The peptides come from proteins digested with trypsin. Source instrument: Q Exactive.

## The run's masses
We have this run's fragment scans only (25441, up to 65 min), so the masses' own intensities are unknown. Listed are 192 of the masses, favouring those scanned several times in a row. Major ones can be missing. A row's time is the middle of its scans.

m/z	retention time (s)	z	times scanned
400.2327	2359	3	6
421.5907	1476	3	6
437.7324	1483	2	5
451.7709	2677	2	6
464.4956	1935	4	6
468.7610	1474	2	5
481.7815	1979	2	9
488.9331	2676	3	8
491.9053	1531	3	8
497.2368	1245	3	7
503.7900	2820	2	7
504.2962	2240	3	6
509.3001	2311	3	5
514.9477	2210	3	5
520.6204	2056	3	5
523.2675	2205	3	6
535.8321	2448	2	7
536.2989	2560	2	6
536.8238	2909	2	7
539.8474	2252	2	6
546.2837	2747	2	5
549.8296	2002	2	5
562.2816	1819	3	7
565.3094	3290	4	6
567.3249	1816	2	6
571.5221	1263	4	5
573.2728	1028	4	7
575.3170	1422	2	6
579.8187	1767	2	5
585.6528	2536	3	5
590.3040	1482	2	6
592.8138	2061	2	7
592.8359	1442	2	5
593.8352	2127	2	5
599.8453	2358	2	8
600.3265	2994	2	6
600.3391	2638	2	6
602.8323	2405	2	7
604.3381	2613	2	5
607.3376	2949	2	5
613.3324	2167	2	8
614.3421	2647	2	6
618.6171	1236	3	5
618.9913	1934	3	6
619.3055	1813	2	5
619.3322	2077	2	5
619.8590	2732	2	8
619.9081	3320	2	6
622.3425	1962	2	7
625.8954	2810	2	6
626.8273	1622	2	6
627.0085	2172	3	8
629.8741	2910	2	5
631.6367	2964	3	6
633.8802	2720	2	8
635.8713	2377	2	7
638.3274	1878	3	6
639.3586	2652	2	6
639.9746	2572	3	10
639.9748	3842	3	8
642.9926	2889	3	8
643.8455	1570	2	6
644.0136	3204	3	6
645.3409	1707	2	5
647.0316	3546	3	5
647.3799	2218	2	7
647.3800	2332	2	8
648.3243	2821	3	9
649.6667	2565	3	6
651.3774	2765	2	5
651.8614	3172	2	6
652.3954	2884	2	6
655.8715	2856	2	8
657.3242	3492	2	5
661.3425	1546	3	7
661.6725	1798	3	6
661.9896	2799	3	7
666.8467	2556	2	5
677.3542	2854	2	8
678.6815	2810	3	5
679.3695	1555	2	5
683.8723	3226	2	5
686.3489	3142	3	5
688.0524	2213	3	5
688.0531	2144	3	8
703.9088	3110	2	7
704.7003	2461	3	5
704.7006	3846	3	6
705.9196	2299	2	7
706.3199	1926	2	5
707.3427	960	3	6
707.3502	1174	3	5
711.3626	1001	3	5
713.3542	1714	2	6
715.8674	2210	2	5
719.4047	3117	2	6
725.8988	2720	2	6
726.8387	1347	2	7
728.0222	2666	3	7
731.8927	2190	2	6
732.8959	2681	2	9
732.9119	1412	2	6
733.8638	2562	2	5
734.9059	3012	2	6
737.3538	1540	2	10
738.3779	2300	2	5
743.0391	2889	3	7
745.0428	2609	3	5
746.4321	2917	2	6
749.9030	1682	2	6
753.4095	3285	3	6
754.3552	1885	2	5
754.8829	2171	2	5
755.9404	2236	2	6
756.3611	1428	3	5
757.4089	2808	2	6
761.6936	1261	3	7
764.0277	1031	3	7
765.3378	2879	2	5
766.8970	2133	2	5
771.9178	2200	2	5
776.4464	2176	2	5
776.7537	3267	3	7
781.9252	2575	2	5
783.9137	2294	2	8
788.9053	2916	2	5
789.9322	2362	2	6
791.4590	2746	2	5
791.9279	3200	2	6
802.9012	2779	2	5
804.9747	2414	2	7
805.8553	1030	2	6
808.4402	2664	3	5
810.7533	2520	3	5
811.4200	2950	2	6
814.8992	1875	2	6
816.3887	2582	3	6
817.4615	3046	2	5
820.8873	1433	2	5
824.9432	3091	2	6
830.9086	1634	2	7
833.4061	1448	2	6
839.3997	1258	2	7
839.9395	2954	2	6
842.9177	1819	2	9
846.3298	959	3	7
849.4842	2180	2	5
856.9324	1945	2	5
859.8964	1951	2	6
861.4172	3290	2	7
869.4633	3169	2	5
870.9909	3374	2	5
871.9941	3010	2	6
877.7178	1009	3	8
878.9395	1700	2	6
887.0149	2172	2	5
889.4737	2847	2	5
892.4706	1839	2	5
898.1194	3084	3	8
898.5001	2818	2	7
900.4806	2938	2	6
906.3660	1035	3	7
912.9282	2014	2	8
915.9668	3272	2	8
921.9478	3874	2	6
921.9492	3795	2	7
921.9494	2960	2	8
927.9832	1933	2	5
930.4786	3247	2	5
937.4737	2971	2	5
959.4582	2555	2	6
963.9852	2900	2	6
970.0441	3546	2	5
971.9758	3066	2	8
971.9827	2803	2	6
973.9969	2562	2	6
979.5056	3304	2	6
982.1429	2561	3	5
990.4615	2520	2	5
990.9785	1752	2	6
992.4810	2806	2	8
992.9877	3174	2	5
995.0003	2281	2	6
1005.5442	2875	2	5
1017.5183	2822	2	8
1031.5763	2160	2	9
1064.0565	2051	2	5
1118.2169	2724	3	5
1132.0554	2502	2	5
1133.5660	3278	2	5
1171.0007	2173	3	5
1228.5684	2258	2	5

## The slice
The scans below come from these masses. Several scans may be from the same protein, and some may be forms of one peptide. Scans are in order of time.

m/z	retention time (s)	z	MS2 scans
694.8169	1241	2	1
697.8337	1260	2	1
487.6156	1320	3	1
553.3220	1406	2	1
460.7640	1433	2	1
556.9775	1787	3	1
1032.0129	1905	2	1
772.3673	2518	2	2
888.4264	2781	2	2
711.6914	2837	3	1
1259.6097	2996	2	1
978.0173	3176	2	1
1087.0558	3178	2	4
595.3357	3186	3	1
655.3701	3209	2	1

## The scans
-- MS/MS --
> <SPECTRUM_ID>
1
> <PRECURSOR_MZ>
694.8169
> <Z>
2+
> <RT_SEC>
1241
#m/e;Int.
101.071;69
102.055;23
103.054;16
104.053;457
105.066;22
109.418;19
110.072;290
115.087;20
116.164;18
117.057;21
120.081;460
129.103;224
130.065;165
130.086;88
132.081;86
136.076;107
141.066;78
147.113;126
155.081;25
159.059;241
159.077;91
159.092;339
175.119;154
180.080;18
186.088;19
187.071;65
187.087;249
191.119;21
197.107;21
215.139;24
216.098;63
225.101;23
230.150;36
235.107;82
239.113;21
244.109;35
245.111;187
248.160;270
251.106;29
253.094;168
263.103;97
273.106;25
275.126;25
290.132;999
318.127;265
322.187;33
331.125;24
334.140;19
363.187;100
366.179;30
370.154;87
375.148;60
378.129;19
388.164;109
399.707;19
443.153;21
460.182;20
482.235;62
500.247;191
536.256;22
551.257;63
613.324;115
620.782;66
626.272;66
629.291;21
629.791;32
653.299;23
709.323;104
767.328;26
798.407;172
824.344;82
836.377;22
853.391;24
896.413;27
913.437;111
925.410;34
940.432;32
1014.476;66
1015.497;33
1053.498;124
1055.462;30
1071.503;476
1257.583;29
Annotated peaks: 147.113 (y1 +K) | 248.160 (y2 +T) | 363.187 (y3 +D) | 500.247 (y4 +H) | 613.324 (y5 +L) | 798.407 (y7 +GQ) | 399.707 (y7^2) | 913.437 (y8 +D) | 1014.476 (y9 +T) | 1071.503 (y10 +G) | 536.256 (y10^2) | 1257.583 (y11 +W) | 629.291 (y11^2) | 318.127 (b2 +MW) | 375.148 (b3 +G) | 129.103 (y1-18) | 130.086 (y1-17) | 230.150 (y2-18) | 482.235 (y4-18) | 896.413 (y8-17) | 1053.498 (y10-18) | 620.782 (y11-17^2) | 290.132 (a2) | 141.066 (internal GT-18) | 159.077 (internal GT) | 186.088 (internal GQ) | 244.109 (internal WG) | 253.094 (internal HD) | 331.125 (internal GTDG) | 366.179 (internal LHD) | 460.182 (internal WGTD) | 101.071 (imm. Q) | 104.053 (imm. M) | 110.072 (imm. H) | 159.092 (imm. W) | 629.791 (y11^2+i)
First choice: MWGTDGQLHDTK
Confidence in the match: confident, 99%
Other candidates: none

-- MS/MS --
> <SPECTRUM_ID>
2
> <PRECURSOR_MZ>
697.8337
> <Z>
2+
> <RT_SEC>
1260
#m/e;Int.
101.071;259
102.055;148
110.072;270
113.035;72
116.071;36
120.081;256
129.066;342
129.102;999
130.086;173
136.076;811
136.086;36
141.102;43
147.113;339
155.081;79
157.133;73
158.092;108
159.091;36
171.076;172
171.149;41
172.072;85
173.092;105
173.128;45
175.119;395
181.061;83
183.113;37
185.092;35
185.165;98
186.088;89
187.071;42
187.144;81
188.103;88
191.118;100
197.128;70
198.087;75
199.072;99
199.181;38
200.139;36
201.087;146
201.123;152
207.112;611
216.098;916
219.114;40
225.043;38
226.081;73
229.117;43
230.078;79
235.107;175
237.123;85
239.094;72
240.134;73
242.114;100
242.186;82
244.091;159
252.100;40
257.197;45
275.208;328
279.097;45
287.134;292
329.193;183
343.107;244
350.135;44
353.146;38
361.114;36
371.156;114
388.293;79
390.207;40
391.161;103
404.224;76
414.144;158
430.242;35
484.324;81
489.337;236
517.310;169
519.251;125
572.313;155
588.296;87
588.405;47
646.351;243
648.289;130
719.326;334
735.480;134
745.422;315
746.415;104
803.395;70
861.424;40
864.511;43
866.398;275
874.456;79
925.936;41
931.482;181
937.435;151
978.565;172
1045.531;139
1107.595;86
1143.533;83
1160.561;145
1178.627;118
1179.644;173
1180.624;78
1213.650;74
Annotated peaks: 175.119 (y1 +R) | 390.207 (y3 +QS) | 646.351 (y5 +E[Methyl]L) | 745.422 (y6 +V) | 874.456 (y7 +E) | 931.482 (y8 +G) | 1045.531 (y9 +N) | 1160.561 (y10 +D) | 235.107 (b2 +AY) | 350.135 (b3 +D) | 158.092 (y1-17) | 1143.533 (y10-17) | 207.112 (a2) | 101.071 (imm. Q) | 102.055 (imm. E) | 136.076 (imm. Y)
First choice: AYDNGEVE[Methyl]LQSR
Confidence in the match: tentative, 50%
Other candidates: none

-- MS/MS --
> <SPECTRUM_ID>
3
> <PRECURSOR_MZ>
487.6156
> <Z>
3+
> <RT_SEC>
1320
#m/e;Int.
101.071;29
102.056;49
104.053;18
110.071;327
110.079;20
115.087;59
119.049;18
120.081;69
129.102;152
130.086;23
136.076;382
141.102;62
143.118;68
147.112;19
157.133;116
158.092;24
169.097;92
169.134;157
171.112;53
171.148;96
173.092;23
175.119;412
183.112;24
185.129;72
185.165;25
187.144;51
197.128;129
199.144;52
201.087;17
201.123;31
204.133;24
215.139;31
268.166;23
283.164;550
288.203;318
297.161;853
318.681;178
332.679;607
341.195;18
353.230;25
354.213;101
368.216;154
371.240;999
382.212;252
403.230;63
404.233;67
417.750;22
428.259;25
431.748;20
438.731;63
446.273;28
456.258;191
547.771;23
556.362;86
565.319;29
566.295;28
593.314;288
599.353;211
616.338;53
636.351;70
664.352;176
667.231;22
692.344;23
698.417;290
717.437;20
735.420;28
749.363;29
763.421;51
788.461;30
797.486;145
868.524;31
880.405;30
Annotated peaks: 175.119 (y1 +R) | 371.240 (y3 +PV) | 599.353 (y5 +LD) | 698.417 (y6 +V) | 797.486 (y7 +V) | 868.524 (y8 +A) | 456.258 (b4) | 593.314 (b5 +H) | 297.161 (b5^2) | 664.352 (b6 +A) | 332.679 (b6^2) | 763.421 (b7 +V) | 382.212 (b7^2) | 431.748 (b8^2 +V) | 158.092 (y1-17) | 353.230 (y3-18) | 354.213 (y3-17) | 428.259 (a4) | 565.319 (a5) | 735.420 (a7) | 143.118 (internal AV-28) | 169.134 (internal PV-28) | 171.112 (internal AV) | 171.148 (internal VV-28) | 197.128 (internal PV) | 199.144 (internal VV) | 102.056 (imm. E) | 110.071 (imm. H)
First choice: GRLEHAVVLDPVR
Confidence in the match: confident, 99%
Other candidates: none
Further peaks fit a co-eluting peptide: APVVTIMGHVDHGK (3+), giving 147.112 (y1) | 169.097 (b2) | 204.133 (y2) | 268.166 (b3) | 341.195 (y3) | 692.344 (y6) | 749.363 (y7) | 880.405 (y8)

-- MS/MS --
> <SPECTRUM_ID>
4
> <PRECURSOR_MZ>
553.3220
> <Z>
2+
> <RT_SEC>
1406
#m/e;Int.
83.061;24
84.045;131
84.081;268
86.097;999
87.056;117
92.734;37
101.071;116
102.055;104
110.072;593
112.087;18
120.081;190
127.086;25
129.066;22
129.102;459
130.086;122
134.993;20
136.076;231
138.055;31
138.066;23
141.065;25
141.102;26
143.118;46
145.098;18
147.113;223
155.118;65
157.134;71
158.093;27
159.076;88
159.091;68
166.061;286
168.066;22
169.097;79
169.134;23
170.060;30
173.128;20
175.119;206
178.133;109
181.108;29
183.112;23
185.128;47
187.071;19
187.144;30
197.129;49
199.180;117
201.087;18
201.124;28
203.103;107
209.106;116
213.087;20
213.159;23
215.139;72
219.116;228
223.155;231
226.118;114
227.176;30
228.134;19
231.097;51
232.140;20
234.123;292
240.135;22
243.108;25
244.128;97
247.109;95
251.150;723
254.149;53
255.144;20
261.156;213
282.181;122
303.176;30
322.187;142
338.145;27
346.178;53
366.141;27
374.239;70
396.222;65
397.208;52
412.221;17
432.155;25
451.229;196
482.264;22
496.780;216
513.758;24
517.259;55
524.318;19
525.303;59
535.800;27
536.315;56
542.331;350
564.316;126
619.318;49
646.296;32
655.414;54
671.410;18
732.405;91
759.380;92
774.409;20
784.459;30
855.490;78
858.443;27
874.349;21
Annotated peaks: none made
First choice: no reliable match

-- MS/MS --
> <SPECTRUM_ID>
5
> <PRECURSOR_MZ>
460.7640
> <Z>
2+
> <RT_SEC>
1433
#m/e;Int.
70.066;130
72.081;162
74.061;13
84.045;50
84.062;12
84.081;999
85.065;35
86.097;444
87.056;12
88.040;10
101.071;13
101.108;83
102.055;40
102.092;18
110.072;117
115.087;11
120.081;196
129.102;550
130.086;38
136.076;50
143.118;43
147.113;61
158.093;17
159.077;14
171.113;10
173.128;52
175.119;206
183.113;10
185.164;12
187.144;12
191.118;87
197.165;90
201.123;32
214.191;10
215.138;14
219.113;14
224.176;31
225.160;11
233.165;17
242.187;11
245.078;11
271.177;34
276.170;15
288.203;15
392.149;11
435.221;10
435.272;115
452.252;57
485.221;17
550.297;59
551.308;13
Annotated peaks: 175.119 (y1 +R) | 288.203 (y2 +I) | 435.272 (y3 +F) | 550.297 (y4 +D) | 242.187 (b2 +KL) | 158.093 (y1-17) | 271.177 (y2-17) | 224.176 (b2-18) | 225.160 (b2-17) | 101.108 (a1) | 214.191 (a2) | 452.252 (precursor-17^2) | 392.149 (internal EDF) | 84.045 (imm. E-18) | 84.081 (imm. K-17) | 86.097 (imm. L/I) | 88.040 (imm. D) | 102.055 (imm. E) | 120.081 (imm. F)
First choice: KLEDFIR
Confidence in the match: confident, 98%
Other candidates: none

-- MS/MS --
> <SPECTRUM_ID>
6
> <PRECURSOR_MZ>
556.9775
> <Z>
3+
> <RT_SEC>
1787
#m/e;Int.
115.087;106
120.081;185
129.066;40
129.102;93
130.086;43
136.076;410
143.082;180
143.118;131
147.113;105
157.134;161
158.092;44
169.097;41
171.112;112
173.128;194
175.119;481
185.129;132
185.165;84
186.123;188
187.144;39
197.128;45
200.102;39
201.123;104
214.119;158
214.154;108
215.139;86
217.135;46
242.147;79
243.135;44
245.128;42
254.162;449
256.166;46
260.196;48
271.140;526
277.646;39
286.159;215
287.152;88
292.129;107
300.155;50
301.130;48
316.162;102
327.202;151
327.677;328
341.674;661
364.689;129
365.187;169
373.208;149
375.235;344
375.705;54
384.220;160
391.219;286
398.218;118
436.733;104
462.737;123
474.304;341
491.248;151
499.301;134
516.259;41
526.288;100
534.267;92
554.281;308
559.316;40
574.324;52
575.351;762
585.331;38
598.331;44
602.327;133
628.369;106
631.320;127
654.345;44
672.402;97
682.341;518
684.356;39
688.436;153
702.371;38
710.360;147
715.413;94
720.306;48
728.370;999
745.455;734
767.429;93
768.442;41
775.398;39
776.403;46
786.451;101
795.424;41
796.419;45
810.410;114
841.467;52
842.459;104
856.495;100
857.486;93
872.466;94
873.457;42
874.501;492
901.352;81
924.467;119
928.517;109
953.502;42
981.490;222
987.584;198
Annotated peaks: 175.119 (y1 +R) | 375.235 (y3 +SL) | 474.304 (y4 +V) | 575.351 (y5 +T) | 688.436 (y6 +L) | 745.455 (y7 +G) | 874.501 (y8 +E) | 987.584 (y9 +L) | 254.162 (b2 +RP) | 391.219 (b3 +H) | 554.281 (b4 +Y) | 277.646 (b4^2) | 682.341 (b5 +Q) | 341.674 (b5^2) | 795.424 (b6 +L) | 398.218 (b6^2) | 924.467 (b7 +E) | 462.737 (b7^2) | 981.490 (b8 +G) | 491.248 (b8^2) | 158.092 (y1-17) | 856.495 (y8-18) | 373.208 (b3-18) | 526.288 (a4) | 654.345 (a5) | 767.429 (a6) | 143.118 (internal GL-28) | 171.112 (internal GL) | 173.128 (internal TV-28) | 187.144 (internal LT-28) | 197.128 (internal LT-18) | 201.123 (internal TV) | 215.139 (internal LT) | 243.135 (internal LE) | 292.129 (internal YQ) | 300.155 (internal LEG) | 301.130 (internal HY) | 136.076 (imm. Y)
First choice: RPHYQLEGLTVSLR
Confidence in the match: confident, 99%
Other candidates: none

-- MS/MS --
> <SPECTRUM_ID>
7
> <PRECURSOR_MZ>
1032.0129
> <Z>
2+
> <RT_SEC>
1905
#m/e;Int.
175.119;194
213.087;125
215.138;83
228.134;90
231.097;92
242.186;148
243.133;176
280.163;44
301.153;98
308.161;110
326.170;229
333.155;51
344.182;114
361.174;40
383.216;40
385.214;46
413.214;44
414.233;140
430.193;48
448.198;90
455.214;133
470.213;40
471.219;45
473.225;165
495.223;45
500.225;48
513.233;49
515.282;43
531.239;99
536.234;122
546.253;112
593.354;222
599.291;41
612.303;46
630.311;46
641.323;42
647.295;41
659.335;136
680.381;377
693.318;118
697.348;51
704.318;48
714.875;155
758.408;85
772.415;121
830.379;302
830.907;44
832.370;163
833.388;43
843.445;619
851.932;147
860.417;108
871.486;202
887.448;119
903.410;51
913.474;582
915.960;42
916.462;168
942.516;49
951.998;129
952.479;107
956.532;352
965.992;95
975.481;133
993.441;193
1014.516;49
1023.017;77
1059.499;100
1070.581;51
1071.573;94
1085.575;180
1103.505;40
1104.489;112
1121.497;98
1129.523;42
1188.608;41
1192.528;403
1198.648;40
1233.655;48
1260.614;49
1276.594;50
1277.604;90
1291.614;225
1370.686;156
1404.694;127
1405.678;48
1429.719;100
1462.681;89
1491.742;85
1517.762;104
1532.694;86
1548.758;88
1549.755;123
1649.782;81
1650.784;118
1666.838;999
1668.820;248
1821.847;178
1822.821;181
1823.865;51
Annotated peaks: 361.174 (y4) | 546.253 (y6 +GQ) | 693.318 (y7 +F) | 830.379 (y8 +H) | 993.441 (y9 +Y) | 1121.497 (y10 +Q) | 1192.528 (y11 +A) | 1291.614 (y12 +V) | 1404.694 (y13 +L) | 1491.742 (y14 +S) | 1548.758 (y15 +G) | 1649.782 (y16 +T) | 1821.847 (y18 +GD) | 975.481 (y19^2 +K) | 242.186 (b2 +IK) | 414.233 (b4 +GD) | 515.282 (b5 +T) | 659.335 (b7 +GS) | 772.415 (b8 +L) | 871.486 (b9 +V) | 942.516 (b10 +A) | 1070.581 (b11 +Q) | 1233.655 (b12 +Y) | 1370.686 (b13 +H) | 1517.762 (b14 +F) | 851.932 (b16^2 +GQ) | 887.448 (b17^2 +A) | 915.960 (b18^2 +G) | 471.219 (y5-18) | 1103.505 (y10-18) | 1104.489 (y10-17) | 641.323 (b7-18) | 1023.017 (precursor-18^2) | 228.134 (internal AGV) | 301.153 (internal KGD) | 333.155 (internal FGQ) | 448.198 (internal YHF) | 470.213 (internal HFGQ) | 500.225 (internal AQYH) | 1549.755 (y15+i) | 1650.784 (y16+i)
First choice: IKGDTGSLVAQYHFGQAGVD
Confidence in the match: confident, 99%
Other candidates: none

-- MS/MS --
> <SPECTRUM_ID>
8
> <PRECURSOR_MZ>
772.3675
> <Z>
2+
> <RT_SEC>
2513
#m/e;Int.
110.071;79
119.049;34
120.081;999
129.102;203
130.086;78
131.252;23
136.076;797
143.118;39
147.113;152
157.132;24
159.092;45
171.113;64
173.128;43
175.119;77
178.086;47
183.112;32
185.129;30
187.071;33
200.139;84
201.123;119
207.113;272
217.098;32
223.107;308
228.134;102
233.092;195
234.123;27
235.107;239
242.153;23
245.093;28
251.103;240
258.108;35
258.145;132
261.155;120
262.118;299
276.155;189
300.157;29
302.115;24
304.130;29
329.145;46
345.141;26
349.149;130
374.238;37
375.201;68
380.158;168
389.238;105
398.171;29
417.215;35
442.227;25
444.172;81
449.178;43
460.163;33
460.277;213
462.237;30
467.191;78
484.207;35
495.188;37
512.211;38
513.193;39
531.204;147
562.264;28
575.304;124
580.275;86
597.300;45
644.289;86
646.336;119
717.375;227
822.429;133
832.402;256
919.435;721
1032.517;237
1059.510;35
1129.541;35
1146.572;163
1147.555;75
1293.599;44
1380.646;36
Annotated peaks: 147.113 (y1 +K) | 276.155 (y2 +E) | 389.238 (y3 +I) | 460.277 (y4 +A) | 575.304 (y5 +D) | 646.336 (y6 +A) | 717.375 (y7 +A) | 832.402 (y8 +D) | 919.435 (y9 +S) | 1032.517 (y10 +L) | 1146.572 (y11 +N) | 1380.646 (y13 +SF) | 251.103 (b2 +YS) | 398.171 (b3 +F) | 512.211 (b4 +N) | 129.102 (y1-18) | 130.086 (y1-17) | 258.145 (y2-18) | 1129.541 (y11-17) | 233.092 (b2-18) | 380.158 (b3-18) | 495.188 (b4-17) | 223.107 (a2) | 157.132 (internal AI-28) | 173.128 (internal LS-28) | 183.112 (internal LS-18) | 185.129 (internal AI) | 187.071 (internal DA) | 200.139 (internal NL-28) | 201.123 (internal LS) | 207.113 (internal SF-28) | 217.098 (internal SF-18) | 228.134 (internal NL) | 234.123 (internal FN-28) | 235.107 (internal SF) | 258.108 (internal DAA) | 262.118 (internal FN) | 300.157 (internal DAI) | 329.145 (internal AADA) | 345.141 (internal SDAA) | 349.149 (internal SFN) | 375.201 (internal FNL) | 120.081 (imm. F) | 136.076 (imm. Y)
First choice: YSFNLSDAADAIEK
Confidence in the match: confident, 99%
Other candidates: none

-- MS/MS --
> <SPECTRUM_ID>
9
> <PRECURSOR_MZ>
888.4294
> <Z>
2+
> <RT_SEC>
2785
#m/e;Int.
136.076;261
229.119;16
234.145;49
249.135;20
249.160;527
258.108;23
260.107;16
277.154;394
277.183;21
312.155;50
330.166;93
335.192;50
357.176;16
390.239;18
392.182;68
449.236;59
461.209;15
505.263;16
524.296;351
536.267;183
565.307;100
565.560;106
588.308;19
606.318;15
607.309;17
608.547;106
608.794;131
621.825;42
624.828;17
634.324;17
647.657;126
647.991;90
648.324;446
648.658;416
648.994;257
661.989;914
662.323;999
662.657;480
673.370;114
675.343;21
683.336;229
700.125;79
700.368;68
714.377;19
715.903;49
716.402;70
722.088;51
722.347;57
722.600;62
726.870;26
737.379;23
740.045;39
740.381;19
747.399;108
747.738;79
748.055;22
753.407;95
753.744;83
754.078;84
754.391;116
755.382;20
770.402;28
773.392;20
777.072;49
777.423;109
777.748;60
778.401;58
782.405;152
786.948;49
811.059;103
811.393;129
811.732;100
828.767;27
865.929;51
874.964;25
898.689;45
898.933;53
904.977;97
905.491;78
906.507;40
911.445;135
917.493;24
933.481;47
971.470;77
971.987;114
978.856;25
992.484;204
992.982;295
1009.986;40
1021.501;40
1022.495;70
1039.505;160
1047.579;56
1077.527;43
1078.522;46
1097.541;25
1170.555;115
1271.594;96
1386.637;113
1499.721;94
Annotated peaks: 234.145 (y2 +SK) | 335.192 (y3 +T) | 449.236 (y4 +N) | 536.267 (y5 +S) | 683.336 (y6 +F) | 782.405 (y7 +V) | 911.445 (y8 +E) | 1039.505 (y9 +Q) | 1170.555 (y10 +M) | 1271.594 (y11 +T) | 277.154 (b2 +LY) | 390.239 (b3 +L) | 505.263 (b4 +D) | 606.318 (b5 +T) | 1021.501 (y9-18) | 588.308 (b5-18) | 249.160 (a2) | 312.155 (internal LDT-18) | 330.166 (internal LDT) | 357.176 (internal QEV) | 392.182 (internal YLD) | 461.209 (internal LDTM) | 136.076 (imm. Y)
First choice: LYLDTMQEVFSNTSK
Confidence in the match: confident, 99%
Other candidates: none

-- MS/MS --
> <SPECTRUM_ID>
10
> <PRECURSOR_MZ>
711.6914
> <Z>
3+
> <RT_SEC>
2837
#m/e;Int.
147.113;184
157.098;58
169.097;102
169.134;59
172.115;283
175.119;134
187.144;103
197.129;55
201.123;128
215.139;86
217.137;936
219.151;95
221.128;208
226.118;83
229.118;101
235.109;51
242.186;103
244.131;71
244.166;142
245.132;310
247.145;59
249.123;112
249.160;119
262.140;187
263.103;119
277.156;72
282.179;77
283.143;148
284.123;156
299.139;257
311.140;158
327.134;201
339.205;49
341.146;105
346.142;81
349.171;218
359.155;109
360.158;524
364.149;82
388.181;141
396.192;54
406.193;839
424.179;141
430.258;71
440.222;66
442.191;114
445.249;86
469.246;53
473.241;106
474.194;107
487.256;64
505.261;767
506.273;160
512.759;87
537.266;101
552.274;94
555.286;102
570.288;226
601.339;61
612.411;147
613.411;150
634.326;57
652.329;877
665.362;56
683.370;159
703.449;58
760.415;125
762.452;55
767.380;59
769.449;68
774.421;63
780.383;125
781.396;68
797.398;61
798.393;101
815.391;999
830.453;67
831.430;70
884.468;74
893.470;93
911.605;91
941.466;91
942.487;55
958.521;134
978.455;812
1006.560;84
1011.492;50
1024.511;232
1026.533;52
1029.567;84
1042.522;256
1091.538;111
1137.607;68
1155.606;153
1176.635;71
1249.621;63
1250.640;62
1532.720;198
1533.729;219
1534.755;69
Annotated peaks: 147.113 (y1 +K) | 262.140 (y2 +D) | 349.171 (y3 +S) | 406.193 (y4 +G) | 505.261 (y5 +V) | 652.329 (y6 +F) | 815.391 (y7 +Y) | 978.455 (y8 +Y) | 1091.538 (y9 +L) | 1532.720 (y14) | 245.132 (b2 +ML) | 360.158 (b3 +D) | 473.241 (b4 +L) | 601.339 (b5 +K) | 941.466 (b9) | 1042.522 (b10 +T) | 1155.606 (b11 +L) | 244.131 (y2-18) | 388.181 (y4-18) | 487.256 (y5-18) | 537.266 (y9-18^2) | 1024.511 (b10-18) | 512.759 (b10-18^2) | 217.137 (a2) | 445.249 (a4) | 157.098 (internal VG) | 169.097 (internal PA) | 187.144 (internal TL-28) | 197.129 (internal TL-18) | 201.123 (internal LD-28) | 215.139 (internal TL) | 219.151 (internal FV-28) | 229.118 (internal LD) | 242.186 (internal LK) | 247.145 (internal FV) | 249.160 (internal LY-28) | 277.156 (internal LY) | 283.143 (internal YF-28) | 284.123 (internal PAD) | 299.139 (internal YY-28) | 311.140 (internal YF) | 327.134 (internal YY) | 341.146 (internal PADG) | 359.155 (internal VGSD) | 442.191 (internal PADGT) | 1533.729 (y14+i)
First choice: MLDLKPADGTLYYFVGSDK
Confidence in the match: confident, 99%
Other candidates: none

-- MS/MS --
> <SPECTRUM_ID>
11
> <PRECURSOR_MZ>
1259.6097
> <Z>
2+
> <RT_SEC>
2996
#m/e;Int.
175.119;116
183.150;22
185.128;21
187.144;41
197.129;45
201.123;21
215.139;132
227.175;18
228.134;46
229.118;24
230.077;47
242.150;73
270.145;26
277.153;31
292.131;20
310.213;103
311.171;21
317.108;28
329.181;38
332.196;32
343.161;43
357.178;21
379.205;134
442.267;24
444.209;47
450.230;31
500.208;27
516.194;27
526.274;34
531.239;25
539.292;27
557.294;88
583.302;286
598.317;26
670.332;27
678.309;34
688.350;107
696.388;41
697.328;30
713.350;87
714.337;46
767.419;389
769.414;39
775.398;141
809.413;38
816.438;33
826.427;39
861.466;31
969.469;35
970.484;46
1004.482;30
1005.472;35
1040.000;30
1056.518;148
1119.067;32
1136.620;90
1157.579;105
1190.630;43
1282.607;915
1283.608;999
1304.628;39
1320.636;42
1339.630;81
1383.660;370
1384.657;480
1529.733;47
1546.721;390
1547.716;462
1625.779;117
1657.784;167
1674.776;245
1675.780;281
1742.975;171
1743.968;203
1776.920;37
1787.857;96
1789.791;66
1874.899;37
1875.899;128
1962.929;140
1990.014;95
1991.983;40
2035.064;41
Annotated peaks: 175.119 (y1 +R) | 379.205 (y3 +GF) | 526.274 (y4 +F) | 583.302 (y5 +G) | 696.388 (y6 +L) | 767.419 (y7 +A) | 969.469 (y9 +SD) | 1056.518 (y10 +S) | 1282.607 (y12 +PE) | 1383.660 (y13 +T) | 1546.721 (y14 +Y) | 1674.776 (y15 +Q) | 1787.857 (y16 +L) | 1874.899 (y17 +S) | 215.139 (b2 +LT) | 442.267 (b4 +LN) | 557.294 (b5 +D) | 197.129 (b2-18) | 310.213 (b3-18) | 539.292 (b5-18) | 713.350 (b7-18) | 714.337 (b7-17) | 826.427 (b8-18) | 187.144 (a2) | 185.128 (internal AL) | 201.123 (internal SL) | 228.134 (internal LN) | 230.077 (internal ND) | 242.150 (internal LQ) | 292.131 (internal QY) | 311.171 (internal TLN-18) | 317.108 (internal NDS) | 329.181 (internal TLN) | 343.161 (internal LND) | 357.178 (internal DALG) | 444.209 (internal TLND) | 516.194 (internal PESSD) | 1283.608 (y12+i) | 1384.657 (y13+i) | 1547.716 (y14+i) | 1675.780 (y15+i)
First choice: LTLNDSSLQYTPESSDALGFGFR
Confidence in the match: confident, 99%
Other candidates: none

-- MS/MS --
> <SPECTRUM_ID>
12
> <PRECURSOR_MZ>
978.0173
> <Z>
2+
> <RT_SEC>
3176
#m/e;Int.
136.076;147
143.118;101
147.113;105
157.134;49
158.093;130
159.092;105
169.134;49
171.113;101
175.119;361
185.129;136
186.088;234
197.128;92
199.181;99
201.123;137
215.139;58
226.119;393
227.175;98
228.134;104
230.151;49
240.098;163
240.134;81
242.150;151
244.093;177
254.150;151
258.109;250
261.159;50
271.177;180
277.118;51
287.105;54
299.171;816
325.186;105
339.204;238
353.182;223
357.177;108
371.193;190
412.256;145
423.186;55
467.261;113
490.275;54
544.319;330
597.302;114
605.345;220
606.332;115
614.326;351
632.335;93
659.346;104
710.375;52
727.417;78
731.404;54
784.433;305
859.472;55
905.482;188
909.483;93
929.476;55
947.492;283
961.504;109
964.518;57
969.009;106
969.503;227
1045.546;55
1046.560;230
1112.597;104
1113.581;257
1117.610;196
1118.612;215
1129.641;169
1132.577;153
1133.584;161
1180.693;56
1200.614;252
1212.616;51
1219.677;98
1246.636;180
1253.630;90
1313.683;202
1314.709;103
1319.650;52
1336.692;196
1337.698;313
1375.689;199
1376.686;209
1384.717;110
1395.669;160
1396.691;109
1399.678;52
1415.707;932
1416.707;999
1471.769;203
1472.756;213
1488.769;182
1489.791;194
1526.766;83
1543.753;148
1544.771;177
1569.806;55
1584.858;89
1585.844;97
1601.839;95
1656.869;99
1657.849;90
Annotated peaks: 175.119 (y1 +R) | 614.326 (y5) | 727.417 (y6 +L) | 784.433 (y7 +G) | 947.492 (y8 +Y) | 1046.560 (y9 +V) | 1117.610 (y10 +A) | 1246.636 (y11 +E) | 1375.689 (y12 +E) | 1488.769 (y13 +L) | 1601.839 (y14 +L) | 226.119 (b3 +GAP) | 467.261 (b5 +QL) | 909.483 (b9) | 158.093 (y1-17) | 597.302 (y5-17) | 710.375 (y6-17) | 929.476 (y8-18) | 905.482 (y16-17^2) | 969.009 (precursor-18^2) | 969.503 (precursor-17^2) | 339.204 (internal PQL) | 136.076 (imm. Y) | 1118.612 (y10+i) | 1376.686 (y12+i)
First choice: GAPQLLEEAVYGLPEVNR
Confidence in the match: confident, 99%
Other candidates: none

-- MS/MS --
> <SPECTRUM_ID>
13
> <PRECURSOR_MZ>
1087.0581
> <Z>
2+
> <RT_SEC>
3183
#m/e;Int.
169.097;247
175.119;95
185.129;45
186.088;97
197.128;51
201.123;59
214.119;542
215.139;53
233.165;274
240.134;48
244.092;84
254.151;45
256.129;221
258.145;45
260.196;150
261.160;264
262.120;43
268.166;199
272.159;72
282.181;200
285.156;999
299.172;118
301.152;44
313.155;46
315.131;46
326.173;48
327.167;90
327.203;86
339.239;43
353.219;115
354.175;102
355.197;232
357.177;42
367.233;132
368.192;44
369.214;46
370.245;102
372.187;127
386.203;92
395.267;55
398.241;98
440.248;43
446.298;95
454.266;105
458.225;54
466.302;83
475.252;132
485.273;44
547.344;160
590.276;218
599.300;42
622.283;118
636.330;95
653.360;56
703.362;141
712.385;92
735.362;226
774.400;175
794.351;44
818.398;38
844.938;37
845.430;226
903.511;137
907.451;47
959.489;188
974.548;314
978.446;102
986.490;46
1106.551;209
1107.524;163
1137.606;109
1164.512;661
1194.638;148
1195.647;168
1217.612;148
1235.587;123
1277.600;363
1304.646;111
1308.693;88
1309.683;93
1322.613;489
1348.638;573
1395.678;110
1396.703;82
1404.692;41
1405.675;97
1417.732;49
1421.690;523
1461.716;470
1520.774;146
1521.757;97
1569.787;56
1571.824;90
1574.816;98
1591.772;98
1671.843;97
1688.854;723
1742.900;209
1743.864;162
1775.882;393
Annotated peaks: 475.252 (y4) | 590.276 (y5 +D) | 703.362 (y6 +L) | 774.400 (y7 +A) | 1235.587 (y11) | 1322.613 (y12 +S) | 1421.690 (y13 +V) | 1520.774 (y14 +V) | 1591.772 (y15 +A) | 1688.854 (y16 +P) | 844.938 (y16^2) | 1775.882 (y17 +S) | 214.119 (b2 +VN) | 285.156 (b3 +A) | 398.241 (b4 +I) | 485.273 (b5 +S) | 653.360 (b7 +PA) | 258.145 (y2-18) | 458.225 (y4-17) | 1671.843 (y16-17) | 636.330 (b7-17) | 370.245 (a4) | 254.151 (internal AIS-18) | 256.129 (internal SPA) | 268.166 (internal PAV) | 272.159 (internal AIS) | 299.172 (internal NAI) | 315.131 (internal NEA) | 355.197 (internal SPAV) | 357.177 (internal LDQ) | 367.233 (internal PAVV) | 369.214 (internal AISP) | 386.203 (internal NAIS) | 454.266 (internal PAVVS)
First choice: VNAISPAVVSAFNEALDQAEK
Confidence in the match: confident, 99%
Other candidates: none

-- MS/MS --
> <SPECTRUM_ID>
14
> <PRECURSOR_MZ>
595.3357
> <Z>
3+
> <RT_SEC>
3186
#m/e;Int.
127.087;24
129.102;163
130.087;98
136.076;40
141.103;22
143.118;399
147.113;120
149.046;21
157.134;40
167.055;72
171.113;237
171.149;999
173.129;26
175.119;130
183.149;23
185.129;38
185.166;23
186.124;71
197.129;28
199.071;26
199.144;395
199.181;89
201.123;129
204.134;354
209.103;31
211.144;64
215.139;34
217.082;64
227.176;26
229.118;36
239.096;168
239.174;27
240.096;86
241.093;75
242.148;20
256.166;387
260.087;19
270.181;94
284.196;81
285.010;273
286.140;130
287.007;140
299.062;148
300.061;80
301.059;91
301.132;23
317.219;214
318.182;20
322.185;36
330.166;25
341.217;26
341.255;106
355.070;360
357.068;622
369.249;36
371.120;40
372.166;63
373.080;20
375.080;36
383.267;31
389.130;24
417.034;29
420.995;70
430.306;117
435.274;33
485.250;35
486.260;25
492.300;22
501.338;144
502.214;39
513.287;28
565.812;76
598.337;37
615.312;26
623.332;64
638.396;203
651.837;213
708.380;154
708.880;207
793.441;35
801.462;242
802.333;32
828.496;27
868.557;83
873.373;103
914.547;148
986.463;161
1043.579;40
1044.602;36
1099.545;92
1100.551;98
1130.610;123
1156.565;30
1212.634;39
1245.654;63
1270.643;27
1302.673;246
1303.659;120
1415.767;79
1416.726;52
Annotated peaks: 147.113 (y1 +K) | 204.134 (y2 +G) | 317.219 (y3 +L) | 430.306 (y4 +L) | 501.338 (y5 +A) | 638.396 (y6 +H) | 801.462 (y7 +Y) | 914.547 (y8 +L) | 1043.579 (y9 +E) | 1130.610 (y10 +S) | 565.812 (y10^2) | 1245.654 (y11 +D) | 623.332 (y11^2) | 1302.673 (y12 +G) | 651.837 (y12^2) | 1415.767 (y13 +L) | 708.380 (y13^2) | 793.441 (y15^2 +GI) | 199.144 (b2 +VV) | 256.166 (b3 +G) | 369.249 (b4 +I) | 129.102 (y1-18) | 130.087 (y1-17) | 186.124 (y2-18) | 513.287 (y9-18^2) | 171.149 (a2) | 341.255 (a4) | 143.118 (internal GI-28) | 157.134 (internal AL-28) | 171.113 (internal GI) | 185.129 (internal AL) | 199.071 (internal SE-18) | 199.181 (internal IL-28) | 209.103 (internal HA) | 217.082 (internal SE) | 227.176 (internal IL) | 260.087 (internal GDS) | 270.181 (internal VGI) | 284.196 (internal GIL) | 286.140 (internal LGD) | 301.132 (internal YH) | 322.185 (internal HAL) | 330.166 (internal SEL) | 341.217 (internal GILG) | 372.166 (internal YHA) | 383.267 (internal VGIL) | 389.130 (internal GDSE) | 435.274 (internal HALL) | 485.250 (internal LYHA) | 136.076 (imm. Y) | 708.880 (y13^2+i)
First choice: VVGILGDSELYHALLGK
Confidence in the match: confident, 99%
Other candidates: none

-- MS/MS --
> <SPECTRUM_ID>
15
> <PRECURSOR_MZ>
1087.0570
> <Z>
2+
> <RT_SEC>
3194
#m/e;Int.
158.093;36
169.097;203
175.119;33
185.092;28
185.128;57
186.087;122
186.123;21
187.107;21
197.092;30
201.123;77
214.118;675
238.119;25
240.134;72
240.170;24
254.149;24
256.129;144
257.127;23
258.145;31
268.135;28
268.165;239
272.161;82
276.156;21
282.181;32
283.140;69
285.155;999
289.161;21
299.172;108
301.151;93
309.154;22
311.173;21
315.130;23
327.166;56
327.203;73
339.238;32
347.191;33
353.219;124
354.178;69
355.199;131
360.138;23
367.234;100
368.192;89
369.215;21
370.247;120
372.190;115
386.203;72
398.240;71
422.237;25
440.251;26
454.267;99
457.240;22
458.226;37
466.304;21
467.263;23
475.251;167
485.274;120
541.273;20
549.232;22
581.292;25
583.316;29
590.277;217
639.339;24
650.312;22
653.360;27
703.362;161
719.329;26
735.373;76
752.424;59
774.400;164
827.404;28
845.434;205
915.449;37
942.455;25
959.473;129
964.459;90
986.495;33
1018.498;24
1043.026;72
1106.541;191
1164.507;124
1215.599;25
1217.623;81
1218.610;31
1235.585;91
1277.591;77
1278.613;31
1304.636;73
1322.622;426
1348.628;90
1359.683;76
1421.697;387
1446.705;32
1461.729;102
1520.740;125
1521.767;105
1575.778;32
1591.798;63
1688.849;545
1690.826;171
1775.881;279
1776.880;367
The same precursor as scan 13 and at about the same time. The peaks in common include that scan's y6, y7, y11, y12, y13, y15, y16 and y17.
Annotated peaks: 276.156 (y2 +EK) | 347.191 (y3 +A) | 475.251 (y4 +Q) | 590.277 (y5 +D) | 703.362 (y6 +L) | 774.400 (y7 +A) | 1235.585 (y11) | 1322.622 (y12 +S) | 1421.697 (y13 +V) | 1591.798 (y15 +AV) | 1688.849 (y16 +P) | 1775.881 (y17 +S) | 214.118 (b2 +VN) | 285.155 (b3 +A) | 398.240 (b4 +I) | 485.274 (b5 +S) | 653.360 (b7 +PA) | 752.424 (b8 +V) | 258.145 (y2-18) | 457.240 (y4-18) | 458.226 (y4-17) | 197.092 (b2-17) | 467.263 (b5-18) | 186.123 (a2) | 370.247 (a4) | 158.093 (internal NA-28) | 169.097 (internal PA) | 185.092 (internal SP) | 185.128 (internal AI) | 186.087 (internal NA) | 187.107 (internal VS) | 201.123 (internal IS) | 238.119 (internal SPA-18) | 254.149 (internal AIS-18) | 256.129 (internal SPA) | 268.165 (internal PAV) | 272.161 (internal AIS) | 299.172 (internal NAI) | 315.130 (internal NEA) | 355.199 (internal SPAV) | 367.234 (internal PAVV) | 369.215 (internal AISP) | 386.203 (internal NAIS) | 454.267 (internal PAVVS) | 1776.880 (y17+i)
First choice: VNAISPAVVSAFNEALDQAEK
Confidence in the match: confident, 99%
Other candidates: none

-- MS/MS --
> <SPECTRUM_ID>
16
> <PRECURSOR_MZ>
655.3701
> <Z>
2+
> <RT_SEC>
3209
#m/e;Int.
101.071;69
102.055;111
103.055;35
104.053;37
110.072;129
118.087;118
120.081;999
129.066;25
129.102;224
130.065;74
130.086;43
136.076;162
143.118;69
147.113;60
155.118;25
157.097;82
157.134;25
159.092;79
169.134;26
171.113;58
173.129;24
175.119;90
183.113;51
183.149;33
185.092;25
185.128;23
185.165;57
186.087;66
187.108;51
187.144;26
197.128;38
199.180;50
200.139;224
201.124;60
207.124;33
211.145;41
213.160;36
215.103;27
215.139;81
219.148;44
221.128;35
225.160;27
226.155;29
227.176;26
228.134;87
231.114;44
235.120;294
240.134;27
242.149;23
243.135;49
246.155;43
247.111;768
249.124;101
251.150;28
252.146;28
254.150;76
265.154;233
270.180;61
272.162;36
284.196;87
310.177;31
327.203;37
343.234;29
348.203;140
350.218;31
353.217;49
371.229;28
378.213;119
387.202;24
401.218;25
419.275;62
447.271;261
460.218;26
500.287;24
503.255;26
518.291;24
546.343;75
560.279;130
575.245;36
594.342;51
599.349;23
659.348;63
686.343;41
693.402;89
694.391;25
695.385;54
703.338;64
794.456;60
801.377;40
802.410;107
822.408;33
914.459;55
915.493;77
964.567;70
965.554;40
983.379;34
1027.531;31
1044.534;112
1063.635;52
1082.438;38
Annotated peaks: 247.111 (y2 +PM) | 157.097 (b2 +VG) | 270.180 (b3 +L) | 371.229 (b4 +T) | 518.291 (b5 +F) | 964.567 (b9) | 1063.635 (b10 +V) | 353.217 (b4-18) | 500.287 (b5-18) | 599.349 (b6-18) | 129.102 (a2) | 343.234 (a4) | 254.150 (internal GLT-18) | 272.162 (internal GLT) | 348.203 (internal PHL) | 350.218 (internal HLV) | 447.271 (internal VPHL) | 104.053 (imm. M) | 110.072 (imm. H) | 120.081 (imm. F)
First choice: VGLTFVPHLVPM
Confidence in the match: confident, 98%
Other candidates: none

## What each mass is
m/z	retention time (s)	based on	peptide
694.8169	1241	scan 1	MWGTDGQLHDTK
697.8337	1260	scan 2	AYDNGEVE[Methyl]LQSR (only a guess)
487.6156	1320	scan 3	GRLEHAVVLDPVR
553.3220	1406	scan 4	unknown
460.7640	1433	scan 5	KLEDFIR
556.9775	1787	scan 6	RPHYQLEGLTVSLR
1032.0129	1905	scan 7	IKGDTGSLVAQYHFGQAGVD
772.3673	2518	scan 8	YSFNLSDAADAIEK
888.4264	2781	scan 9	LYLDTMQEVFSNTSK
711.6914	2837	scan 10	MLDLKPADGTLYYFVGSDK
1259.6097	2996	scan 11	LTLNDSSLQYTPESSDALGFGFR
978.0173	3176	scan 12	GAPQLLEEAVYGLPEVNR
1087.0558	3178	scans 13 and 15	VNAISPAVVSAFNEALDQAEK
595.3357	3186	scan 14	VVGILGDSELYHALLGK
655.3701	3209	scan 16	VGLTFVPHLVPM